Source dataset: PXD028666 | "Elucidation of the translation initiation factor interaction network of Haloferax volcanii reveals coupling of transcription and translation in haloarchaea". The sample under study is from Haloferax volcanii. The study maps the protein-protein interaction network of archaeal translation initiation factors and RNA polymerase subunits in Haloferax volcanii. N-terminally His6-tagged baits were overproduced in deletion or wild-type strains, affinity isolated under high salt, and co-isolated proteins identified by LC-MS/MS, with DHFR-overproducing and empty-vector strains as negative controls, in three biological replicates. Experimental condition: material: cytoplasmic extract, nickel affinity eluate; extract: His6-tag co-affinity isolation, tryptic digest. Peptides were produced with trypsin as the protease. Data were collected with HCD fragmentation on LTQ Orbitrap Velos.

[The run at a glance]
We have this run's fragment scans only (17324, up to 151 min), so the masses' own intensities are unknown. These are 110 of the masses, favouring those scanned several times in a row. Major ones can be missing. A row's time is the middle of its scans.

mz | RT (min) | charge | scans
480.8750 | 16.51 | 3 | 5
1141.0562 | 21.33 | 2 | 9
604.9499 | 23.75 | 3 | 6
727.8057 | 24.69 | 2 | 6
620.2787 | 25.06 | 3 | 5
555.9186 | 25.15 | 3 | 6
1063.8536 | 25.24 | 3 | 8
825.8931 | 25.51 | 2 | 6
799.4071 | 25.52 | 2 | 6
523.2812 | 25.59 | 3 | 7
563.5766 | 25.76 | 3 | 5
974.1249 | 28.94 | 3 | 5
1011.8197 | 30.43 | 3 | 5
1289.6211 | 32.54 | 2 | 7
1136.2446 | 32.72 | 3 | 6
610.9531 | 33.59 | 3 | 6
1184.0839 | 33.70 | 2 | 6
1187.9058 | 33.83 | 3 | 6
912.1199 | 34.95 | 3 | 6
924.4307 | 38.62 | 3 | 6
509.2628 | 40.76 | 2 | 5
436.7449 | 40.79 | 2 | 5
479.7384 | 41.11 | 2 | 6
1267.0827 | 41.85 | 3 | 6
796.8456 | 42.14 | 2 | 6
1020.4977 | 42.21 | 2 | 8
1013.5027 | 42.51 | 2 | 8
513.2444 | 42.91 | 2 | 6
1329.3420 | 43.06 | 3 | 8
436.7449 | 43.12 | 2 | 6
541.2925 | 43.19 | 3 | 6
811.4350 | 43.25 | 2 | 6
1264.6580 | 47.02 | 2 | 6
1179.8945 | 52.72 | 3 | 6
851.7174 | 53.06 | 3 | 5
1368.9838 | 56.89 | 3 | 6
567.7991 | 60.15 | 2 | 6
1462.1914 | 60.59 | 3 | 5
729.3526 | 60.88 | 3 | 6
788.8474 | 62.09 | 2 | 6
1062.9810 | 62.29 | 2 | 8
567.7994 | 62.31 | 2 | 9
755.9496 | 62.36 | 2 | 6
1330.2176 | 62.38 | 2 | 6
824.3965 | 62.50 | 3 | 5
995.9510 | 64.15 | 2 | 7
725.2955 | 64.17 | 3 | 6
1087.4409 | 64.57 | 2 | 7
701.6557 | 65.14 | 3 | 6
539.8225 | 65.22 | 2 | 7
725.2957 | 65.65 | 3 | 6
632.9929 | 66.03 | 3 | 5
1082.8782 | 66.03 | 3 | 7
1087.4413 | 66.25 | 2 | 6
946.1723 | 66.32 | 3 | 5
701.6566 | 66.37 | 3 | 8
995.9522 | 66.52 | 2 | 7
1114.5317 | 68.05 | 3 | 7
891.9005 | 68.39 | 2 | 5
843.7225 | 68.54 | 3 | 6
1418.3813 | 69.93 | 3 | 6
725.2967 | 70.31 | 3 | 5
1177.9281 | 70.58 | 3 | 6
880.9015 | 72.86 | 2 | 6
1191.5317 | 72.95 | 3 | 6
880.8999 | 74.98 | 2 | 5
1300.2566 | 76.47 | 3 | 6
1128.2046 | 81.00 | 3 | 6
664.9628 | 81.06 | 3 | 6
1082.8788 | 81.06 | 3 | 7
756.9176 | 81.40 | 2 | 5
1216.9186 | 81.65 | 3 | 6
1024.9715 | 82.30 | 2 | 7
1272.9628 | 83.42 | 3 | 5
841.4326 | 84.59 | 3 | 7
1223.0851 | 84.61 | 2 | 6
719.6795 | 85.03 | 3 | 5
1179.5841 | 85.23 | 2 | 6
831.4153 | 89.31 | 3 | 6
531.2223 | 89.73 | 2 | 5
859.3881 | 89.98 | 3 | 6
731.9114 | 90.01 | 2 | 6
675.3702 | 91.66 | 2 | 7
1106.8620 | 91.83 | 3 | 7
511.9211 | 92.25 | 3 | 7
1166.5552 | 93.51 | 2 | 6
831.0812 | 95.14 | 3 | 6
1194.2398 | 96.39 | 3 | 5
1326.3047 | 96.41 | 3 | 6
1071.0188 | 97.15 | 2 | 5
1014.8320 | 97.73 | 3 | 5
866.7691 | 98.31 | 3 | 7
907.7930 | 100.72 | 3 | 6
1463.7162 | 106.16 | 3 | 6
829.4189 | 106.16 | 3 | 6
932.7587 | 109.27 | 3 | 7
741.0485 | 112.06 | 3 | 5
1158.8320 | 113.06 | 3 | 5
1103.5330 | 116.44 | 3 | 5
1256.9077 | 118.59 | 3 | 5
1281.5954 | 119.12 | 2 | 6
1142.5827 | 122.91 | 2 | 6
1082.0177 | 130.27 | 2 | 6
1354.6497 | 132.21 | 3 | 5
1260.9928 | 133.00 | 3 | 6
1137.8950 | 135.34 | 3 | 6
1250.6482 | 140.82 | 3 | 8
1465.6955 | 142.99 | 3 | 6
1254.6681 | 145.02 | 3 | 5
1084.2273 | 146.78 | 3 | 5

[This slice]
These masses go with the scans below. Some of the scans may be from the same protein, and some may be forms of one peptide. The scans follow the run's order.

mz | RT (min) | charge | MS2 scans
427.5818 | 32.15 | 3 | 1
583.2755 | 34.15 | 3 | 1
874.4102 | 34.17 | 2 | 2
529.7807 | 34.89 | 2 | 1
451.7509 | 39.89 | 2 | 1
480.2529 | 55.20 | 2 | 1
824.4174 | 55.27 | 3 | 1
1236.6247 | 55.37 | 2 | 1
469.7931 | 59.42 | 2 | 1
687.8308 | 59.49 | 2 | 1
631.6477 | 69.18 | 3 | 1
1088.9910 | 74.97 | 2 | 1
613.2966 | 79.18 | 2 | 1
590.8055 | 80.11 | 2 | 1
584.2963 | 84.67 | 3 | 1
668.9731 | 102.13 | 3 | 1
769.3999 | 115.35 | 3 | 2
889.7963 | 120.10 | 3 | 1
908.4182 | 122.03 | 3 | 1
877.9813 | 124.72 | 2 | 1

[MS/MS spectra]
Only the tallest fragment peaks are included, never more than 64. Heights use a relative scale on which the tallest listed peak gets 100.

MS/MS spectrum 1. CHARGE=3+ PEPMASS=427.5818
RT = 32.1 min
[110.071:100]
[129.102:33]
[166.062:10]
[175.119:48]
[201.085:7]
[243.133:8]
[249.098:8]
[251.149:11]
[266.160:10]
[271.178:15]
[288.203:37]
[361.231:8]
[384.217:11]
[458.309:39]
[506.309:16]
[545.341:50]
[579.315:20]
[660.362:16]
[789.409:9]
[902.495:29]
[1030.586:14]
Candidate peptides: {"IHKLEDSGIIR": 0.99}
Marked peaks: y1 175.12, y2 288.20, y4 458.31, y5 545.34, y6 660.36, y7 789.41, y8 902.50, y9 1030.59, b2 251.15, y2-NH3 271.18, b3-H2O 361.23, int. LE 243.13, int. HK 266.16, immonium H 110.07

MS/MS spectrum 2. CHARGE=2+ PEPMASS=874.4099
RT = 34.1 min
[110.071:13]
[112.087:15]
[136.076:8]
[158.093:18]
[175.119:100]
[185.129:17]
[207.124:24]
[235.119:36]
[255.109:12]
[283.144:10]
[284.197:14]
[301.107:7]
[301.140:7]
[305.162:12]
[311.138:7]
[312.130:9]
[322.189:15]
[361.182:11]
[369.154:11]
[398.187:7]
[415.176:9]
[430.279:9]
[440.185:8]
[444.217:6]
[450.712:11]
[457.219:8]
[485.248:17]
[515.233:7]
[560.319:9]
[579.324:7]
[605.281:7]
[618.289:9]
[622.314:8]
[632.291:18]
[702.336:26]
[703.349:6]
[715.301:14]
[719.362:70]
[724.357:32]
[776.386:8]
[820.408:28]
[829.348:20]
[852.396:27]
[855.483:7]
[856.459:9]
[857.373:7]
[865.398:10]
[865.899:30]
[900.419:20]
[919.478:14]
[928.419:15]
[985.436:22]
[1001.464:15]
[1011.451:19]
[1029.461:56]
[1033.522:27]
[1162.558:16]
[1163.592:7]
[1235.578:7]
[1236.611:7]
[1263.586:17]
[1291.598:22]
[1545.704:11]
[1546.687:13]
Candidate peptides: {"AGGDREENVTPHYFR": 0.99}
Marked peaks: y1 175.12, y2 322.19, y3 485.25, y4 622.31, y5 719.36, y6 820.41, y7 919.48, y8 1033.52, y9 1162.56, y10 1291.60, y11++ 724.36, b5 457.22, b7 715.30, b8 829.35, b8++ 415.18, b9 928.42, b10 1029.46, b10++ 515.23, b12 1263.59, b12++ 632.29, y2-NH3 305.16, y4-NH3 605.28, y5-NH3 702.34, y12-NH3 1545.70, b5-NH3 440.19, b10-H2O 1011.45, a3 158.09, a9 900.42, a10 1001.46, a12 1235.58, precursor-H2O++ 865.40, precursor-NH3++ 865.90, int. PH-CO 207.12, int. PH 235.12, int. YF-CO 283.14, int. YF 311.14, immonium H 110.07, immonium R-NH3 112.09, immonium Y 136.08

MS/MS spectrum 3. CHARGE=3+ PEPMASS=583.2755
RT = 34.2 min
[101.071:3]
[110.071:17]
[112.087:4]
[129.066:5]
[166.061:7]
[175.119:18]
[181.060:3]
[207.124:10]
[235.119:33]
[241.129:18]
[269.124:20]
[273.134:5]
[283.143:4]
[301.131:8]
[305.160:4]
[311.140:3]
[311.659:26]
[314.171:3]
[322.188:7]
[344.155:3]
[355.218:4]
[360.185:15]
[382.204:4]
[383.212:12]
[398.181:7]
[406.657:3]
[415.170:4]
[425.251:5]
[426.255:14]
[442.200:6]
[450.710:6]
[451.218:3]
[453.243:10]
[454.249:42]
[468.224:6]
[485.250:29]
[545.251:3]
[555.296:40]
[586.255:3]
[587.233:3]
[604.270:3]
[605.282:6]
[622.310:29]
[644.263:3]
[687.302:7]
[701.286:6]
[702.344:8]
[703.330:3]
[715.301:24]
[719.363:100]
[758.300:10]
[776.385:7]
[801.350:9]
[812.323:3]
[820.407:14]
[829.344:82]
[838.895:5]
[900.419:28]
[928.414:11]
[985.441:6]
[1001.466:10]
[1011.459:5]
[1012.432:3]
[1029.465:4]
Same neutral mass as scan 2, in a different charge state and at about the same time. Recurring here: scan 2's b9, b10, y1, y2, y3, y4, y5 and y6.
Candidate peptides: {"AGGDREENVTPHYFR": 0.99}
Marked peaks: y1 175.12, y2 322.19, y3 485.25, y4 622.31, y4++ 311.66, y5 719.36, y5++ 360.19, y6 820.41, y14++ 838.90, b2 129.07, b6 586.26, b7 715.30, b8 829.34, b9 928.41, b10 1029.47, y2-NH3 305.16, y3-NH3 468.22, y4-NH3 605.28, b8-NH3 812.32, b10-NH3 1012.43, a2 101.07, a7 687.30, a8 801.35, a9 900.42, a10 1001.47, int. PH-CO 207.12, int. PH 235.12, int. HY-CO 273.13, int. YF-CO 283.14, int. HY 301.13, int. YF 311.14, int. PHY 398.18, int. PHYF 545.25, immonium H 110.07, immonium R-NH3 112.09

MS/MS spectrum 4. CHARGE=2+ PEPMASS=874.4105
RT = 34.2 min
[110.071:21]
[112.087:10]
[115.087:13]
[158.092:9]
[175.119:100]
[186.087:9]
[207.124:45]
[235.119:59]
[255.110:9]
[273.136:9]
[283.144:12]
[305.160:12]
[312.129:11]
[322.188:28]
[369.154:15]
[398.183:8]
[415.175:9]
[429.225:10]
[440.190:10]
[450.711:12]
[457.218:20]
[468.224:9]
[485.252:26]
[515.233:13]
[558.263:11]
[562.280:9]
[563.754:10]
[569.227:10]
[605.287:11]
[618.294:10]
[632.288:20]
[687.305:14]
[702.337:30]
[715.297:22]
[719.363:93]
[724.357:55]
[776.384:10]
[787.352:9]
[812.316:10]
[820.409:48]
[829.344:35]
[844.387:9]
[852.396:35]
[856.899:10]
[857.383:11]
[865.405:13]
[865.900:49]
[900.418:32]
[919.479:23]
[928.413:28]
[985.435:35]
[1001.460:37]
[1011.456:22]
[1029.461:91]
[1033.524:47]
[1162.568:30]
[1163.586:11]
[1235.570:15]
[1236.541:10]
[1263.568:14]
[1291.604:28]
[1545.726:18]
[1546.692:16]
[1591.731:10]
Same precursor as scan 2 and at about the same time. The peaks in common include that scan's y3, y5, y6, y7, y8, y9, y10 and y11++.
Candidate peptides: {"AGGDREENVTPHYFR": 0.99}
Marked peaks: y1 175.12, y2 322.19, y3 485.25, y5 719.36, y6 820.41, y7 919.48, y8 1033.52, y9 1162.57, y10 1291.60, y11++ 724.36, b3 186.09, b5 457.22, b7 715.30, b8 829.34, b8++ 415.18, b9 928.41, b10 1029.46, b10++ 515.23, b11++ 563.75, b12 1263.57, b12++ 632.29, b14++ 787.35, y2-NH3 305.16, y3-NH3 468.22, y4-NH3 605.29, y5-NH3 702.34, b5-NH3 440.19, b6-NH3 569.23, b8-NH3 812.32, b10-H2O 1011.46, a3 158.09, a7 687.31, a9 900.42, a10 1001.46, a12 1235.57, precursor-H2O++ 865.41, precursor-NH3++ 865.90, int. PH-CO 207.12, int. PH 235.12, int. PHY 398.18, immonium H 110.07, immonium R-NH3 112.09

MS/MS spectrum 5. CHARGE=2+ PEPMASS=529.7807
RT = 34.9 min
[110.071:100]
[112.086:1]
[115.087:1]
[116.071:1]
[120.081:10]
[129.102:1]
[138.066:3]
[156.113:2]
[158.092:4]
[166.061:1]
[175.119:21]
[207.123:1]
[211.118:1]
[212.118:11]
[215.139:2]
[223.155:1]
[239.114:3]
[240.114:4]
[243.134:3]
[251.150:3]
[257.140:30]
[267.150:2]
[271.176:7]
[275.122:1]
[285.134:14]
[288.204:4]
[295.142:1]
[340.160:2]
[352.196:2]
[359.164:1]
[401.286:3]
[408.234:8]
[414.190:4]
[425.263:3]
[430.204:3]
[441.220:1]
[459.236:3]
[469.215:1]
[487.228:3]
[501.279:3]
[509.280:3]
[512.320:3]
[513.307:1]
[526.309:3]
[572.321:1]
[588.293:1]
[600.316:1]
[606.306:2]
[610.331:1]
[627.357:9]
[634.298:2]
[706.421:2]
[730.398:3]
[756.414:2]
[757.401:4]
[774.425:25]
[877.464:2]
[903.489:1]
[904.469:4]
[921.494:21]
Candidate peptides: {"HFFTTHLR": 0.99}
Marked peaks: y1 175.12, y2 288.20, y3 425.26, y4 526.31, y5 627.36, y6 774.43, y7 921.49, b2 285.13, b5 634.30, y1-NH3 158.09, y2-NH3 271.18, y3-NH3 408.23, y4-NH3 509.28, y5-NH3 610.33, y6-H2O 756.41, y6-NH3 757.40, y7-H2O 903.49, y7-NH3 904.47, b3-H2O 414.19, a2 257.14, a5 606.31, int. TH-CO 211.12, int. HL-CO 223.16, int. TH 239.11, int. HL 251.15, int. FF-CO 267.15, int. FF 295.14, int. TTH 340.16, int. THL 352.20, int. FTTH 487.23, immonium H 110.07, immonium R-NH3 112.09, immonium F 120.08

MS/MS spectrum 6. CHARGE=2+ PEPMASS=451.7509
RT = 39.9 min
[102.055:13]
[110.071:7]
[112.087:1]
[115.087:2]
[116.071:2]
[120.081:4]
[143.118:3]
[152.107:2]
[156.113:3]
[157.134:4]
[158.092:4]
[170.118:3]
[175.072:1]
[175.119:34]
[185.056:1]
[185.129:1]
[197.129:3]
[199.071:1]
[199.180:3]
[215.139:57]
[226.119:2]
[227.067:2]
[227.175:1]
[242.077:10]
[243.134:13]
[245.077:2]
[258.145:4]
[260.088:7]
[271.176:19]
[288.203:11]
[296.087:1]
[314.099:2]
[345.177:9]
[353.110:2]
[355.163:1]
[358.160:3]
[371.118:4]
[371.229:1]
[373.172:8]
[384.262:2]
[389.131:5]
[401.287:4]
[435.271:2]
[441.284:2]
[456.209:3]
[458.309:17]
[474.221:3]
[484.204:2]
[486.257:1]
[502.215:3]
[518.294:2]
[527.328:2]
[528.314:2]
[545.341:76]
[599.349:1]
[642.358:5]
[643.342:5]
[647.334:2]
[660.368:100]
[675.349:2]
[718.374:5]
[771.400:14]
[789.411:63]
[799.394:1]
Relative to scan 1, the neutral mass is about 378.24 Da lighter. The peaks in common include that scan's y1, y2, y4, y5, y6 and y7.
Candidate peptides: {"LEDSGIIR": 0.99}
Marked peaks: y1 175.12, y2 288.20, y3 401.29, y4 458.31, y5 545.34, y6 660.37, y7 789.41, b2 243.13, b3 358.16, b5 502.22, y1-NH3 158.09, y2-NH3 271.18, y3-NH3 384.26, y4-NH3 441.28, y5-H2O 527.33, y5-NH3 528.31, y6-H2O 642.36, y6-NH3 643.34, y7-H2O 771.40, b5-H2O 484.20, a2 215.14, a5 474.22, int. II-CO 199.18, int. ED-H2O 227.07, int. II 227.18, int. DSG-H2O 242.08, int. ED 245.08, int. SGI 258.15, int. DSG 260.09, int. SGII 371.23, int. DSGI 373.17, int. EDSG 389.13, immonium E 102.06, immonium R-NH3 112.09

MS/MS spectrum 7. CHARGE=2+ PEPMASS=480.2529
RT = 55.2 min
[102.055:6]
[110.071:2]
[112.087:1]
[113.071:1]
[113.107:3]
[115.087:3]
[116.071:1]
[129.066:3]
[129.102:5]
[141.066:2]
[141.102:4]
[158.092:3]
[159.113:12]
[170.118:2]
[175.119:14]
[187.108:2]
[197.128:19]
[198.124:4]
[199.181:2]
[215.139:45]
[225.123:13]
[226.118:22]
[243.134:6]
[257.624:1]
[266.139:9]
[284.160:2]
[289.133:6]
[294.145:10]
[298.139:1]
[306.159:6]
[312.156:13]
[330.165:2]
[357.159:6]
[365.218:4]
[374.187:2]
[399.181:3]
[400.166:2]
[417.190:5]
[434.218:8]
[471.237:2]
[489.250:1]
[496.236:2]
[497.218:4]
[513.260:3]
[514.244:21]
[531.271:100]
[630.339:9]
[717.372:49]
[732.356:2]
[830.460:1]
Candidate peptides: {"ELSVPQMR": 0.99}
Marked peaks: y1 175.12, y2 306.16, y3 434.22, y4 531.27, y4++ 266.14, y5 630.34, y6 717.37, y7 830.46, b2 243.13, b3 330.17, y1-NH3 158.09, y2-NH3 289.13, y3-NH3 417.19, y4-H2O 513.26, y4-NH3 514.24, y4-NH3++ 257.62, b2-H2O 225.12, b3-H2O 312.16, a1 102.06, a2 215.14, int. SV-CO 159.11, int. SV 187.11, int. VP 197.13, int. PQ-CO 198.12, int. PQ 226.12, int. SVP 284.16, int. PQM 357.16, immonium R-NH3 112.09

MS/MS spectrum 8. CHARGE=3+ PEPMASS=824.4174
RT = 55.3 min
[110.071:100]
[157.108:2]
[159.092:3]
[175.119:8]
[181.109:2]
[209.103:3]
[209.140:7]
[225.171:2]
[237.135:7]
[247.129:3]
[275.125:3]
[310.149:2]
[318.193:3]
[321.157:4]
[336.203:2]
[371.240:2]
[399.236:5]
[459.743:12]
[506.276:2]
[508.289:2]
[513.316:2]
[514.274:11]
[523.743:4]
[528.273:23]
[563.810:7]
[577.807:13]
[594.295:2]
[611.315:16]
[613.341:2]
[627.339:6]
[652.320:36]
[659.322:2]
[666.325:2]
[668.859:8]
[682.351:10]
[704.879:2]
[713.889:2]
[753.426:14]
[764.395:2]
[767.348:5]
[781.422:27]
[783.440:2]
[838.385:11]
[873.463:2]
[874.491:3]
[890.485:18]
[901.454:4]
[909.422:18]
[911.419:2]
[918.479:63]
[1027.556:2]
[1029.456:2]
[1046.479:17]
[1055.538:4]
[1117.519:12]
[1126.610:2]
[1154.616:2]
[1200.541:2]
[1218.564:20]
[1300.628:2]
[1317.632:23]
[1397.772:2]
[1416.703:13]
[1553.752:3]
Candidate peptides: {"RLEPDAVHHVVTAHAADAGWYR": 0.99}
Marked peaks: y1 175.12, y5 652.32, y6 767.35, y7 838.39, y8 909.42, y9 1046.48, y9++ 523.74, y10 1117.52, y11 1218.56, y12 1317.63, y12++ 659.32, y13 1416.70, y14 1553.75, b3 399.24, b5 611.32, b6 682.35, b7 781.42, b8 918.48, b8++ 459.74, b9 1055.54, b9++ 528.27, b10 1154.62, b10++ 577.81, b11++ 627.34, y1-H2O 157.11, y2-NH3 321.16, y9-NH3 1029.46, b5-NH3 594.30, b7-NH3 764.40, b8-NH3 901.45, b12-H2O++ 668.86, a3 371.24, a7 753.43, a8 890.49, a10 1126.61, int. AH-CO 181.11, int. AH 209.10, int. VH-CO 209.14, int. VH 237.14, int. HH-CO 247.13, int. HH 275.13, int. TAH 310.15, int. HVV 336.20, immonium H 110.07, immonium W 159.09

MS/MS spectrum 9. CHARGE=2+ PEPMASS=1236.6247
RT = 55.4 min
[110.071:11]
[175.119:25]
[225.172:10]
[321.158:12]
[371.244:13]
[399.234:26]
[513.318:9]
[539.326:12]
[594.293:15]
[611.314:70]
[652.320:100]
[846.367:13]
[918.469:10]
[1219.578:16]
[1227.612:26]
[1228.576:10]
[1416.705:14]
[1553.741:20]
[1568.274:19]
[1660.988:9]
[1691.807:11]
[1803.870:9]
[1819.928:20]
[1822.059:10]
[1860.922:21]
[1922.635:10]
Candidate peptides: {"RLEPDAVHHVVTAHAADAGWYR picked at isotope +1": 0.90}
Marked peaks: y1 175.12, y5 652.32, y13 1416.71, y17 1860.92, b3 399.23, b5 611.31, b8 918.47, b17 1819.93, y2-NH3 321.16, b5-NH3 594.29, a3 371.24, precursor-NH3++ 1227.61, immonium H 110.07

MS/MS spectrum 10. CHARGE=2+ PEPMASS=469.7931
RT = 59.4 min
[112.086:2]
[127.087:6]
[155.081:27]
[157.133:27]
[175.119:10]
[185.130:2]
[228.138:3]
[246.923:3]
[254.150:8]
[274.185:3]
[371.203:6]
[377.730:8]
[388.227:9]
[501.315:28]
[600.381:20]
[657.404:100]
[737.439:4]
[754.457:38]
Candidate peptides: {"AIPGVINVR": 0.99}
Marked peaks: y1 175.12, y2 274.19, y3 388.23, y4 501.32, y5 600.38, y6 657.40, y7 754.46, y7++ 377.73, b2 185.13, y3-NH3 371.20, y7-NH3 737.44, a2 157.13, int. PG-CO 127.09, int. PG 155.08, int. PGV 254.15, immonium R-NH3 112.09

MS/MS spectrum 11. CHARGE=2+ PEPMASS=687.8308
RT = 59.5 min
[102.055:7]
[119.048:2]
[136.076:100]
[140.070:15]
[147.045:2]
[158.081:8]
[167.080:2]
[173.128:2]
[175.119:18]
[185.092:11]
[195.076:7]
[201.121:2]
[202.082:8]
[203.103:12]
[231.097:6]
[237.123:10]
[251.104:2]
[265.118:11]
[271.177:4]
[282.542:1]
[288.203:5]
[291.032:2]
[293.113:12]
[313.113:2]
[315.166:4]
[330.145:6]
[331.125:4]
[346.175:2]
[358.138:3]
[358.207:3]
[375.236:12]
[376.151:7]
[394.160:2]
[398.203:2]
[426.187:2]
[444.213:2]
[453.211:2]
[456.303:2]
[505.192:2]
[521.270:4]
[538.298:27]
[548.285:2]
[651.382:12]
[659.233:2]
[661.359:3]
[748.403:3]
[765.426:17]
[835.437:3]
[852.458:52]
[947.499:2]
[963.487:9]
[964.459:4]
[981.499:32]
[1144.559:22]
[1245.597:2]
Candidate peptides: {"ETYESNIYSLR": 0.99}
Marked peaks: y1 175.12, y2 288.20, y3 375.24, y4 538.30, y5 651.38, y6 765.43, y7 852.46, y8 981.50, y9 1144.56, b2 231.10, b3 394.16, y2-NH3 271.18, y3-NH3 358.21, y4-NH3 521.27, y6-NH3 748.40, y7-NH3 835.44, y8-H2O 963.49, b3-H2O 376.15, b4-H2O 505.19, a1 102.06, a2 203.10, int. SL-CO 173.13, int. SL 201.12, int. SN 202.08, int. TY-CO 237.12, int. YS 251.10, int. TY 265.12, int. YE 293.11, int. ESN-H2O 313.11, int. SNI 315.17, int. ESN 331.13, immonium Y 136.08

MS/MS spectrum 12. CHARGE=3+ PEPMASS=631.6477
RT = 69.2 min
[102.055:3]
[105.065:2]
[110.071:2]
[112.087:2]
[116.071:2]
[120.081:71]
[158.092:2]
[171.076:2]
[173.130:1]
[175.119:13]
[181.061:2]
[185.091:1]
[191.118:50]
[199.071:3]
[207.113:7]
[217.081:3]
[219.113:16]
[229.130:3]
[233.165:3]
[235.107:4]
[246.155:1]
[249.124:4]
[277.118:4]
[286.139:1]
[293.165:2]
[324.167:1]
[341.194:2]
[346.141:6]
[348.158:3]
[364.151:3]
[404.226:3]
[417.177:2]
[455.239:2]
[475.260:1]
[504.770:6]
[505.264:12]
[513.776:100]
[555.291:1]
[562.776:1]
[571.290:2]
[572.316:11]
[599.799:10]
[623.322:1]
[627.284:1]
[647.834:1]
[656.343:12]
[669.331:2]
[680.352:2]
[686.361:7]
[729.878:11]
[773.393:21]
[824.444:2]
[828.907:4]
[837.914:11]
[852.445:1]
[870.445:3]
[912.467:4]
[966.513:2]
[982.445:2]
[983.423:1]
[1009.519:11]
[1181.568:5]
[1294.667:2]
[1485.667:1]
Candidate peptides: {"AFESFLGDPSRNPAGTAR": 0.99}
Marked peaks: y1 175.12, y2 246.16, y4 404.23, y5 475.26, y6 572.32, y7 686.36, y10++ 513.78, y11++ 571.29, y12++ 599.80, y13++ 656.34, y14++ 729.88, y15++ 773.39, y16++ 837.91, b2 219.11, b3 348.16, y1-NH3 158.09, y2-NH3 229.13, y6-NH3 555.29, y7-NH3 669.33, y8-H2O 824.44, y9-NH3 912.47, y10-NH3 1009.52, y10-H2O++ 504.77, y10-NH3++ 505.26, y11-NH3++ 562.78, y12-NH3 1181.57, y13-NH3++ 647.83, y16-H2O++ 828.91, b4-H2O 417.18, a2 191.12, int. PS 185.09, int. ES-H2O 199.07, int. SF-CO 207.11, int. ES 217.08, int. SF 235.11, int. FE-CO 249.12, int. FE 277.12, int. LGD 286.14, int. PSR 341.19, int. FES-H2O 346.14, int. FES 364.15, int. PSRN 455.24, immonium E 102.06, immonium R-NH3 112.09, immonium F 120.08

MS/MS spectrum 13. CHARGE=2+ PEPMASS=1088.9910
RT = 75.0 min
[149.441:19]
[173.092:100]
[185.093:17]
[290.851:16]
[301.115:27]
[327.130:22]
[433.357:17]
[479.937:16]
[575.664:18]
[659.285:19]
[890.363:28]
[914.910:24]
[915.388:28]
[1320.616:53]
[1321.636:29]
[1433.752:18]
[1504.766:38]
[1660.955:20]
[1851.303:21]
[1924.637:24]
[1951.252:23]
Candidate peptides: {"AGGDADADALSAFRGPQTESSPG": 0.60}
Marked peaks: y2 173.09, y13 1320.62, y15 1504.77, b4 301.12

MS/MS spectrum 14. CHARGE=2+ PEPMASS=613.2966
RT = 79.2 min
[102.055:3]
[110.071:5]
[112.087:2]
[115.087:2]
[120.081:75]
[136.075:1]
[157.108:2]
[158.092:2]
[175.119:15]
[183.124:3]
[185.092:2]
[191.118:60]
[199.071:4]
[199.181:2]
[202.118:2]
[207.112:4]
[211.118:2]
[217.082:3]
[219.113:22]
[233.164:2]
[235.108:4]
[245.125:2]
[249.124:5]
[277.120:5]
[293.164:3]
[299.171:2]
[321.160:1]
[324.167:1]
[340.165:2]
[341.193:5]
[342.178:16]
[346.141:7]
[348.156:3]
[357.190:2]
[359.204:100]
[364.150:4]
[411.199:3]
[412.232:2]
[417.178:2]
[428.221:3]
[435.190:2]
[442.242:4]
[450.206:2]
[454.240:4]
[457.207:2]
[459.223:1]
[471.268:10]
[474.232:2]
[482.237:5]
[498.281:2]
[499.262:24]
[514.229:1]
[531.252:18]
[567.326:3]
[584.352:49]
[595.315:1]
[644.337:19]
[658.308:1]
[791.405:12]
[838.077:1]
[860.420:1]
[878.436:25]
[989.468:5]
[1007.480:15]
Compared with scan 12, this peptide measures about 667.34 Da lighter. Recurring here: scan 12's b2, b3 and y1.
Candidate peptides: {"AFESFLGDPSR": 0.99}
Marked peaks: y1 175.12, y3 359.20, y4 474.23, y5 531.25, y6 644.34, y7 791.41, y8 878.44, y9 1007.48, b2 219.11, b3 348.16, b4 435.19, y1-H2O 157.11, y1-NH3 158.09, y2-NH3 245.13, y3-H2O 341.19, y3-NH3 342.18, y4-NH3 457.21, y5-NH3 514.23, y8-H2O 860.42, y9-H2O 989.47, b4-H2O 417.18, a2 191.12, int. PS 185.09, int. ES-H2O 199.07, int. SF-CO 207.11, int. ES 217.08, int. SF 235.11, int. FE-CO 249.12, int. FE 277.12, int. FES-H2O 346.14, int. FES 364.15, immonium E 102.06, immonium R-NH3 112.09, immonium F 120.08

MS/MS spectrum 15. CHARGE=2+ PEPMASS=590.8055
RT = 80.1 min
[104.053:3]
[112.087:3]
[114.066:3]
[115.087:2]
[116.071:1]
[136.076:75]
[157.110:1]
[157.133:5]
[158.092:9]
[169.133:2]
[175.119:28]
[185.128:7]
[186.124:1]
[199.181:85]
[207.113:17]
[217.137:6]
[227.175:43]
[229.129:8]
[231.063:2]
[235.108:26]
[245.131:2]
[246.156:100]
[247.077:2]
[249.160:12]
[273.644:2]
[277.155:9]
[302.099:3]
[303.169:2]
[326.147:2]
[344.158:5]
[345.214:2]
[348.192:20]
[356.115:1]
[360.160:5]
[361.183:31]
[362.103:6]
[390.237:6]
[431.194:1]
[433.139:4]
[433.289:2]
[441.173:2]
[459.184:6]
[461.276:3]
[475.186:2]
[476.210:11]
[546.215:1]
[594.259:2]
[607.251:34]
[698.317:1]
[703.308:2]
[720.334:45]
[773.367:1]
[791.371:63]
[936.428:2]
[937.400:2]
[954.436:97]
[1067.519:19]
Candidate peptides: {"ILYALMDDAR": 0.99}
Marked peaks: y1 175.12, y2 246.16, y3 361.18, y4 476.21, y5 607.25, y6 720.33, y7 791.37, y8 954.44, y9 1067.52, b2 227.18, b3 390.24, b4 461.28, y1-H2O 157.11, y1-NH3 158.09, y2-NH3 229.13, y3-NH3 344.16, y4-NH3 459.18, y6-NH3 703.31, y7-H2O 773.37, y8-H2O 936.43, y8-NH3 937.40, a2 199.18, int. AL-CO 157.13, int. AL 185.13, int. YA-CO 207.11, int. LM-CO 217.14, int. DD 231.06, int. YA 235.11, int. LM 245.13, int. MD 247.08, int. LY-CO 249.16, int. LY 277.16, int. DDA 302.10, int. LYA 348.19, int. LMD 360.16, int. MDD 362.10, int. ALMD 431.19, int. MDDA 433.14, int. LMDD 475.19, immonium M 104.05, immonium R-NH3 112.09, immonium Y 136.08

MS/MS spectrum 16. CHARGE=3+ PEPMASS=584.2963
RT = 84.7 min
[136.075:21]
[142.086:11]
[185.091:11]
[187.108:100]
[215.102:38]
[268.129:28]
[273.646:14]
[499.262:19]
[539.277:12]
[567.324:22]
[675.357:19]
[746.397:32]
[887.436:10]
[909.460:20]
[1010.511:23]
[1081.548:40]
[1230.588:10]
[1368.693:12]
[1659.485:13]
Candidate peptides: {"DVAPSTVATYASYLHR": 0.90}
Marked peaks: y5 675.36, y6 746.40, y7 909.46, y8 1010.51, y9 1081.55, y12 1368.69, b2 215.10, b3-H2O 268.13, a2 187.11, int. PS 185.09, immonium Y 136.08

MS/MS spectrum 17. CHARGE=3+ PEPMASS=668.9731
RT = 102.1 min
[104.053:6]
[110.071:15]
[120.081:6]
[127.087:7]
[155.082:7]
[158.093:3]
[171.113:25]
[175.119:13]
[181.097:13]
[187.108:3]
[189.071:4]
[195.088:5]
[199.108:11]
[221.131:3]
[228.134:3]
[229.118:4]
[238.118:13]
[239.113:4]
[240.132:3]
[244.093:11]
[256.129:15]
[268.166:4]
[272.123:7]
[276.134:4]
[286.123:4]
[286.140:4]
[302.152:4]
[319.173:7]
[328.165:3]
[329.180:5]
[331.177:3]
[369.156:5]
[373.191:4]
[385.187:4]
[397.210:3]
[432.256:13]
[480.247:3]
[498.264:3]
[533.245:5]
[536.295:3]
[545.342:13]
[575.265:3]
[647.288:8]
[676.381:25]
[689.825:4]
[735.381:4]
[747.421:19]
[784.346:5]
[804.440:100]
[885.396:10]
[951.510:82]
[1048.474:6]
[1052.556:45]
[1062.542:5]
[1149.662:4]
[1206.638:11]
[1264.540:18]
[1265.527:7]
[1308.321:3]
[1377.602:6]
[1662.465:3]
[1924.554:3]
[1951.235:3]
Candidate peptides: {"GDVAGDIIDTYTHNWGDR": 0.99}
Marked peaks: y1 175.12, y4 533.25, y5 647.29, y6 784.35, y7 885.40, y10 1264.54, y11 1377.60, b3 272.12, y1-NH3 158.09, immonium H 110.07
Looks chimeric with: MGPTFGAMLLSGR/2 at m/z 669.34, with b3 286.12, y3 319.17, y4 432.26, y5 545.34, y6 676.38, y7 747.42, y8 804.44, y9 951.51, y10 1052.56

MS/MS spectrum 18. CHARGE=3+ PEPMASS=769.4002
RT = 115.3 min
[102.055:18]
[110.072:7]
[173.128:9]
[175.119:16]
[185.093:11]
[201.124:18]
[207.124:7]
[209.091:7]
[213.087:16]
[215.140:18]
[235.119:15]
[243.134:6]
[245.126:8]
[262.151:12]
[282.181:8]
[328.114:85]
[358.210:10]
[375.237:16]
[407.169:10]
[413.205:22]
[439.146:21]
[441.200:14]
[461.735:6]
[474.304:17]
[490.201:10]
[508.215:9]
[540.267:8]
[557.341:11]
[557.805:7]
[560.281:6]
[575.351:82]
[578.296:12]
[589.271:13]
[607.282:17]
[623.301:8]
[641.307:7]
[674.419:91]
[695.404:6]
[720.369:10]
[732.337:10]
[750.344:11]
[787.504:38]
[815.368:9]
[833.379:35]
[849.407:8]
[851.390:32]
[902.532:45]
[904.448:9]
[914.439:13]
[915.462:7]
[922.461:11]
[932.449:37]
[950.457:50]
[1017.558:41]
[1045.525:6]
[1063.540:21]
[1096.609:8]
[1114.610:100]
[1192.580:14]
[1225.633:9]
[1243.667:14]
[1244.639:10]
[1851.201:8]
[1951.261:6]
Candidate peptides: {"ELTPHGDTVIEPDDIVTVLSR": 0.99}
Marked peaks: y1 175.12, y2 262.15, y3 375.24, y4 474.30, y5 575.35, y6 674.42, y7 787.50, y8 902.53, y9 1017.56, y10 1114.61, y10++ 557.81, b2 243.13, b5 578.30, b7 750.34, b8 851.39, b9 950.46, b10 1063.54, b11 1192.58, y2-NH3 245.13, y3-NH3 358.21, y5-H2O 557.34, y10-H2O 1096.61, y11-H2O 1225.63, b5-H2O 560.28, b7-H2O 732.34, b8-H2O 833.38, b9-H2O 932.45, b10-H2O 1045.53, a1 102.06, a2 215.14, a9 922.46, int. TV-CO 173.13, int. PD-CO 185.09, int. TV 201.12, int. PH-CO 207.12, int. PD 213.09, int. PH 235.12, int. PDD 328.11, int. PHGD 407.17, int. PDDI 441.20, int. PHGDT 508.22, int. PDDIV 540.27, int. PHGDTV 607.28, immonium H 110.07

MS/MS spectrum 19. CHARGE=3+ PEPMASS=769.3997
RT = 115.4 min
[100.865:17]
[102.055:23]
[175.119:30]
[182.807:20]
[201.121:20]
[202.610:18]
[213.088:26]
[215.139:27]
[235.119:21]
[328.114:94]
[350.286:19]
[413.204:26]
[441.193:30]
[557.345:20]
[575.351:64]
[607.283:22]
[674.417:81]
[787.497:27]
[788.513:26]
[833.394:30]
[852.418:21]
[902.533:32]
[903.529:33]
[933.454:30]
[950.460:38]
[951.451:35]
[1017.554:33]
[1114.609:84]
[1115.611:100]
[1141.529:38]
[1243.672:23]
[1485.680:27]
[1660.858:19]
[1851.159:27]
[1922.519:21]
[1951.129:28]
The same precursor as scan 18 and at about the same time. Recurring here: that scan's b9, y1, y5, y6, y7, y8, y9 and y10.
Candidate peptides: {"ELTPHGDTVIEPDDIVTVLSR": 0.90}
Marked peaks: y1 175.12, y5 575.35, y6 674.42, y7 787.50, y8 902.53, y9 1017.55, y10 1114.61, y11 1243.67, b9 950.46, y5-H2O 557.35, a1 102.06, a2 215.14, int. TV 201.12, int. PD 213.09, int. PH 235.12, int. PDD 328.11, int. PHGDTV 607.28, y8 M+1 903.53, y10 M+1 1115.61

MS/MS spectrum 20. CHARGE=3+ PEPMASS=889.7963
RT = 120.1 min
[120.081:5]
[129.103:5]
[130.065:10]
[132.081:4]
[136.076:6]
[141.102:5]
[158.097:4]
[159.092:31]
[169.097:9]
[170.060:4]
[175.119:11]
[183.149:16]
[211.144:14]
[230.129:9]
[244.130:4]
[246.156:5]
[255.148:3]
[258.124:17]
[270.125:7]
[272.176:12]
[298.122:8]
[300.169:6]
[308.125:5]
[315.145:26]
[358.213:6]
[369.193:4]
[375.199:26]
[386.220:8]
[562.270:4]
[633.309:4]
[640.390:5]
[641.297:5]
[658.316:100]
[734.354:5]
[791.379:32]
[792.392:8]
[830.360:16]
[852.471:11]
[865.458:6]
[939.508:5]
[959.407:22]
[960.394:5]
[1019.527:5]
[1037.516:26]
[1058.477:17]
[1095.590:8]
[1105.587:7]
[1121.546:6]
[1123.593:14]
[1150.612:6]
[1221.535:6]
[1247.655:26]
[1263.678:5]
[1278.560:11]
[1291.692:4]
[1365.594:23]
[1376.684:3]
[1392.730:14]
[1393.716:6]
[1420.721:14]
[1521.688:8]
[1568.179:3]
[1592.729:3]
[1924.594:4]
Candidate peptides: {"WLAIRPDSPSPAEPLFVGTASGWGR": 0.99}
Marked peaks: y1 175.12, y5 562.27, y6 633.31, y7 734.35, y8 791.38, y10 1037.52, y11 1150.61, y12 1247.66, y13 1376.68, b2 300.17, b5 640.39, b7 852.47, b8 939.51, b10 1123.59, b12 1291.69, b13 1420.72, b9-NH3 1019.53, b10-H2O 1105.59, a2 272.18, a10 1095.59, a12 1263.68, a13 1392.73, int. PLF 358.21, immonium F 120.08, immonium W 159.09
Looks chimeric with: WAGVSGYVEGDPADAER/2 at m/z 889.90, with b2 258.12, b3 315.15, y3 375.20, y6 658.32, y8 830.36, y9 959.41, y10 1058.48, y11 1221.54, y12 1278.56, y13 1365.59, y15 1521.69

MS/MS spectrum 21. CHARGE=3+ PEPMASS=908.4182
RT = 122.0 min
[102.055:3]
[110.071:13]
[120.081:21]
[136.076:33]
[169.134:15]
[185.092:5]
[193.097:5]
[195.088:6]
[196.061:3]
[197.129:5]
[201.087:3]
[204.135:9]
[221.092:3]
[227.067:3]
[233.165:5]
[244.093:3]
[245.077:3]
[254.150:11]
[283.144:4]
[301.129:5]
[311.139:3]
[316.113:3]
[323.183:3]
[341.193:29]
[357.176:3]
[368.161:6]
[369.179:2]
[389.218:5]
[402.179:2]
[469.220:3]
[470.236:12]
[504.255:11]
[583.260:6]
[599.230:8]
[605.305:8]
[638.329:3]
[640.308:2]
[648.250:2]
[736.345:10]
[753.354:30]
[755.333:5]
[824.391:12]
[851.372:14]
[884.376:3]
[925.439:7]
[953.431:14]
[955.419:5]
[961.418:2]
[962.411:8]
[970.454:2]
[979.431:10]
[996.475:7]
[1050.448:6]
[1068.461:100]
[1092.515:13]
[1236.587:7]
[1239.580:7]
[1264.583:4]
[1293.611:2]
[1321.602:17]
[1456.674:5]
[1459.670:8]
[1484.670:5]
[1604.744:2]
Candidate peptides: {"(ac)-AAERPADAEDPVGYFLQDMTYHGK": 0.99}
Marked peaks: y2 204.14, y3 341.19, y4 504.26, y5 605.31, y6 736.35, y7 851.37, y8 979.43, y9 1092.52, y10 1239.58, y12 1459.67, b2 185.09, b4 470.24, b6 638.33, b7 753.35, b8 824.39, b9 953.43, b10 1068.46, b11++ 583.26, b12 1264.58, b13 1321.60, b14 1484.67, y3-H2O 323.18, y8-H2O 961.42, y8-NH3 962.41, b10-H2O 1050.45, a9 925.44, a12 1236.59, a13 1293.61, a14 1456.67, int. PV-CO 169.13, int. GY-CO 193.10, int. HG 195.09, int. PV 197.13, int. AE 201.09, int. GY 221.09, int. ED-H2O 227.07, int. QD 244.09, int. ED 245.08, int. PVG 254.15, int. YF-CO 283.14, int. YH 301.13, int. YF 311.14, int. DAE 316.11, int. LQD 357.18, int. GYF 368.16, int. DPVG 369.18, int. FLQ 389.22, int. TYH 402.18, int. PADAED 599.23, immonium E 102.06, immonium H 110.07, immonium F 120.08, immonium Y 136.08

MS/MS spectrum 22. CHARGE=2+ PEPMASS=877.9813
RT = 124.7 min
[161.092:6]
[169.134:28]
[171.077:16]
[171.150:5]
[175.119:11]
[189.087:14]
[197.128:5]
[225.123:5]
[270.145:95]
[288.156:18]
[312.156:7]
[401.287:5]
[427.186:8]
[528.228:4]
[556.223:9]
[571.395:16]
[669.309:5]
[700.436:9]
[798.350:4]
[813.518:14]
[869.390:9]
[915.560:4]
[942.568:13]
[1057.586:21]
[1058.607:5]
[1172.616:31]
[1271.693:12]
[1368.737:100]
Candidate peptides: {"STVVPVDDELEAVLLR": 0.99}
Marked peaks: y1 175.12, y3 401.29, y5 571.40, y6 700.44, y7 813.52, y8 942.57, y9 1057.59, y10 1172.62, y11 1271.69, y12 1368.74, b2 189.09, b3 288.16, b2-H2O 171.08, b3-H2O 270.15, a2 161.09, int. VP-CO 169.13, int. VP 197.13, int. PVD 312.16, int. PVDD 427.19, int. PVDDE 556.22, int. PVDDEL 669.31

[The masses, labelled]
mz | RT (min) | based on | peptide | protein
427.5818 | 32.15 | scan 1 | IHKLEDSGIIR | AsnC family transcriptional regulator (A0A8T5CBP0)
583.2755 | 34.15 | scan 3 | AGGDREENVTPHYFR | Tyrosine-type recombinase/integrase (A0A558G8F3)
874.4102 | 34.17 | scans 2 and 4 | AGGDREENVTPHYFR | Tyrosine-type recombinase/integrase (A0A558G8F3)
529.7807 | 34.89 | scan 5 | HFFTTHLR | Tyrosine-type recombinase/integrase (A0A558G8F3)
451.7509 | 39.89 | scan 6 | LEDSGIIR | AsnC family transcriptional regulator (A0A8T5CBP0)
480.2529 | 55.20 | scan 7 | ELSVPQMR | Tyrosine-type recombinase/integrase (A0A558G8F3)
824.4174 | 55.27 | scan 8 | RLEPDAVHHVVTAHAADAGWYR | Tyrosine-type recombinase/integrase (A0A558G8F3)
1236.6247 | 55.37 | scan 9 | RLEPDAVHHVVTAHAADAGWYR picked at isotope +1 | Tyrosine-type recombinase/integrase (A0A558G8F3)
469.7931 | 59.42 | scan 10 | AIPGVINVR | AsnC family transcriptional regulator (A0A8T5CBP0)
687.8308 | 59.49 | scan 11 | ETYESNIYSLR | Tyrosine-type recombinase/integrase (A0A558G8F3)
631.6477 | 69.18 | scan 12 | AFESFLGDPSRNPAGTAR | Tyrosine-type recombinase/integrase (A0A558G8F3)
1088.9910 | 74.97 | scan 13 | AGGDADADALSAFRGPQTESSPG (uncertain) | AsnC family transcriptional regulator (A0A8T5CBP0), if the peptide is right
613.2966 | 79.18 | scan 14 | AFESFLGDPSR | Tyrosine-type recombinase/integrase (A0A558G8F3)
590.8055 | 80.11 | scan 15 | ILYALMDDAR | AsnC family transcriptional regulator (A0A8T5CBP0)
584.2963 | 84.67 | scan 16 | DVAPSTVATYASYLHR | Tyrosine-type recombinase/integrase (A0A558G8F3)
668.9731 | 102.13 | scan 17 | GDVAGDIIDTYTHNWGDR | Tyrosine-type recombinase/integrase (A0A558G8F3)
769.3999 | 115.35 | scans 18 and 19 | ELTPHGDTVIEPDDIVTVLSR | AsnC family transcriptional regulator (A0A8T5CBP0)
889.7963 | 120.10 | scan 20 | WLAIRPDSPSPAEPLFVGTASGWGR | Tyrosine-type recombinase/integrase (A0A558G8F3)
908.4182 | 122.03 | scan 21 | (ac)-AAERPADAEDPVGYFLQDMTYHGK | Tyrosine-type recombinase/integrase (A0A558G8F3)
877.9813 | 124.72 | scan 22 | STVVPVDDELEAVLLR | Tyrosine-type recombinase/integrase (A0A558G8F3)

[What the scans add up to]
- Scans 1, 6, 10, 15, 18 and 19: 5 peptides of AsnC family transcriptional regulator (JK351_05665, A0A8T5CBP0). These scans cover residues 17-26, 48-58, 95-103 and 218-238 of its 261 residues. Scan 13 may belong here too.
- Scans 2, 3, 4, 5, 7, 8, 9, 11, 12, 14, 16, 17, 20, 21 and 22: 12 peptides of Tyrosine-type recombinase/integrase (FQA18_14100, A0A558G8F3). These scans cover residues 2-25, 39-56, 77-92, 127-134, 220-305, 319-336 and 339-349 of its 349 residues.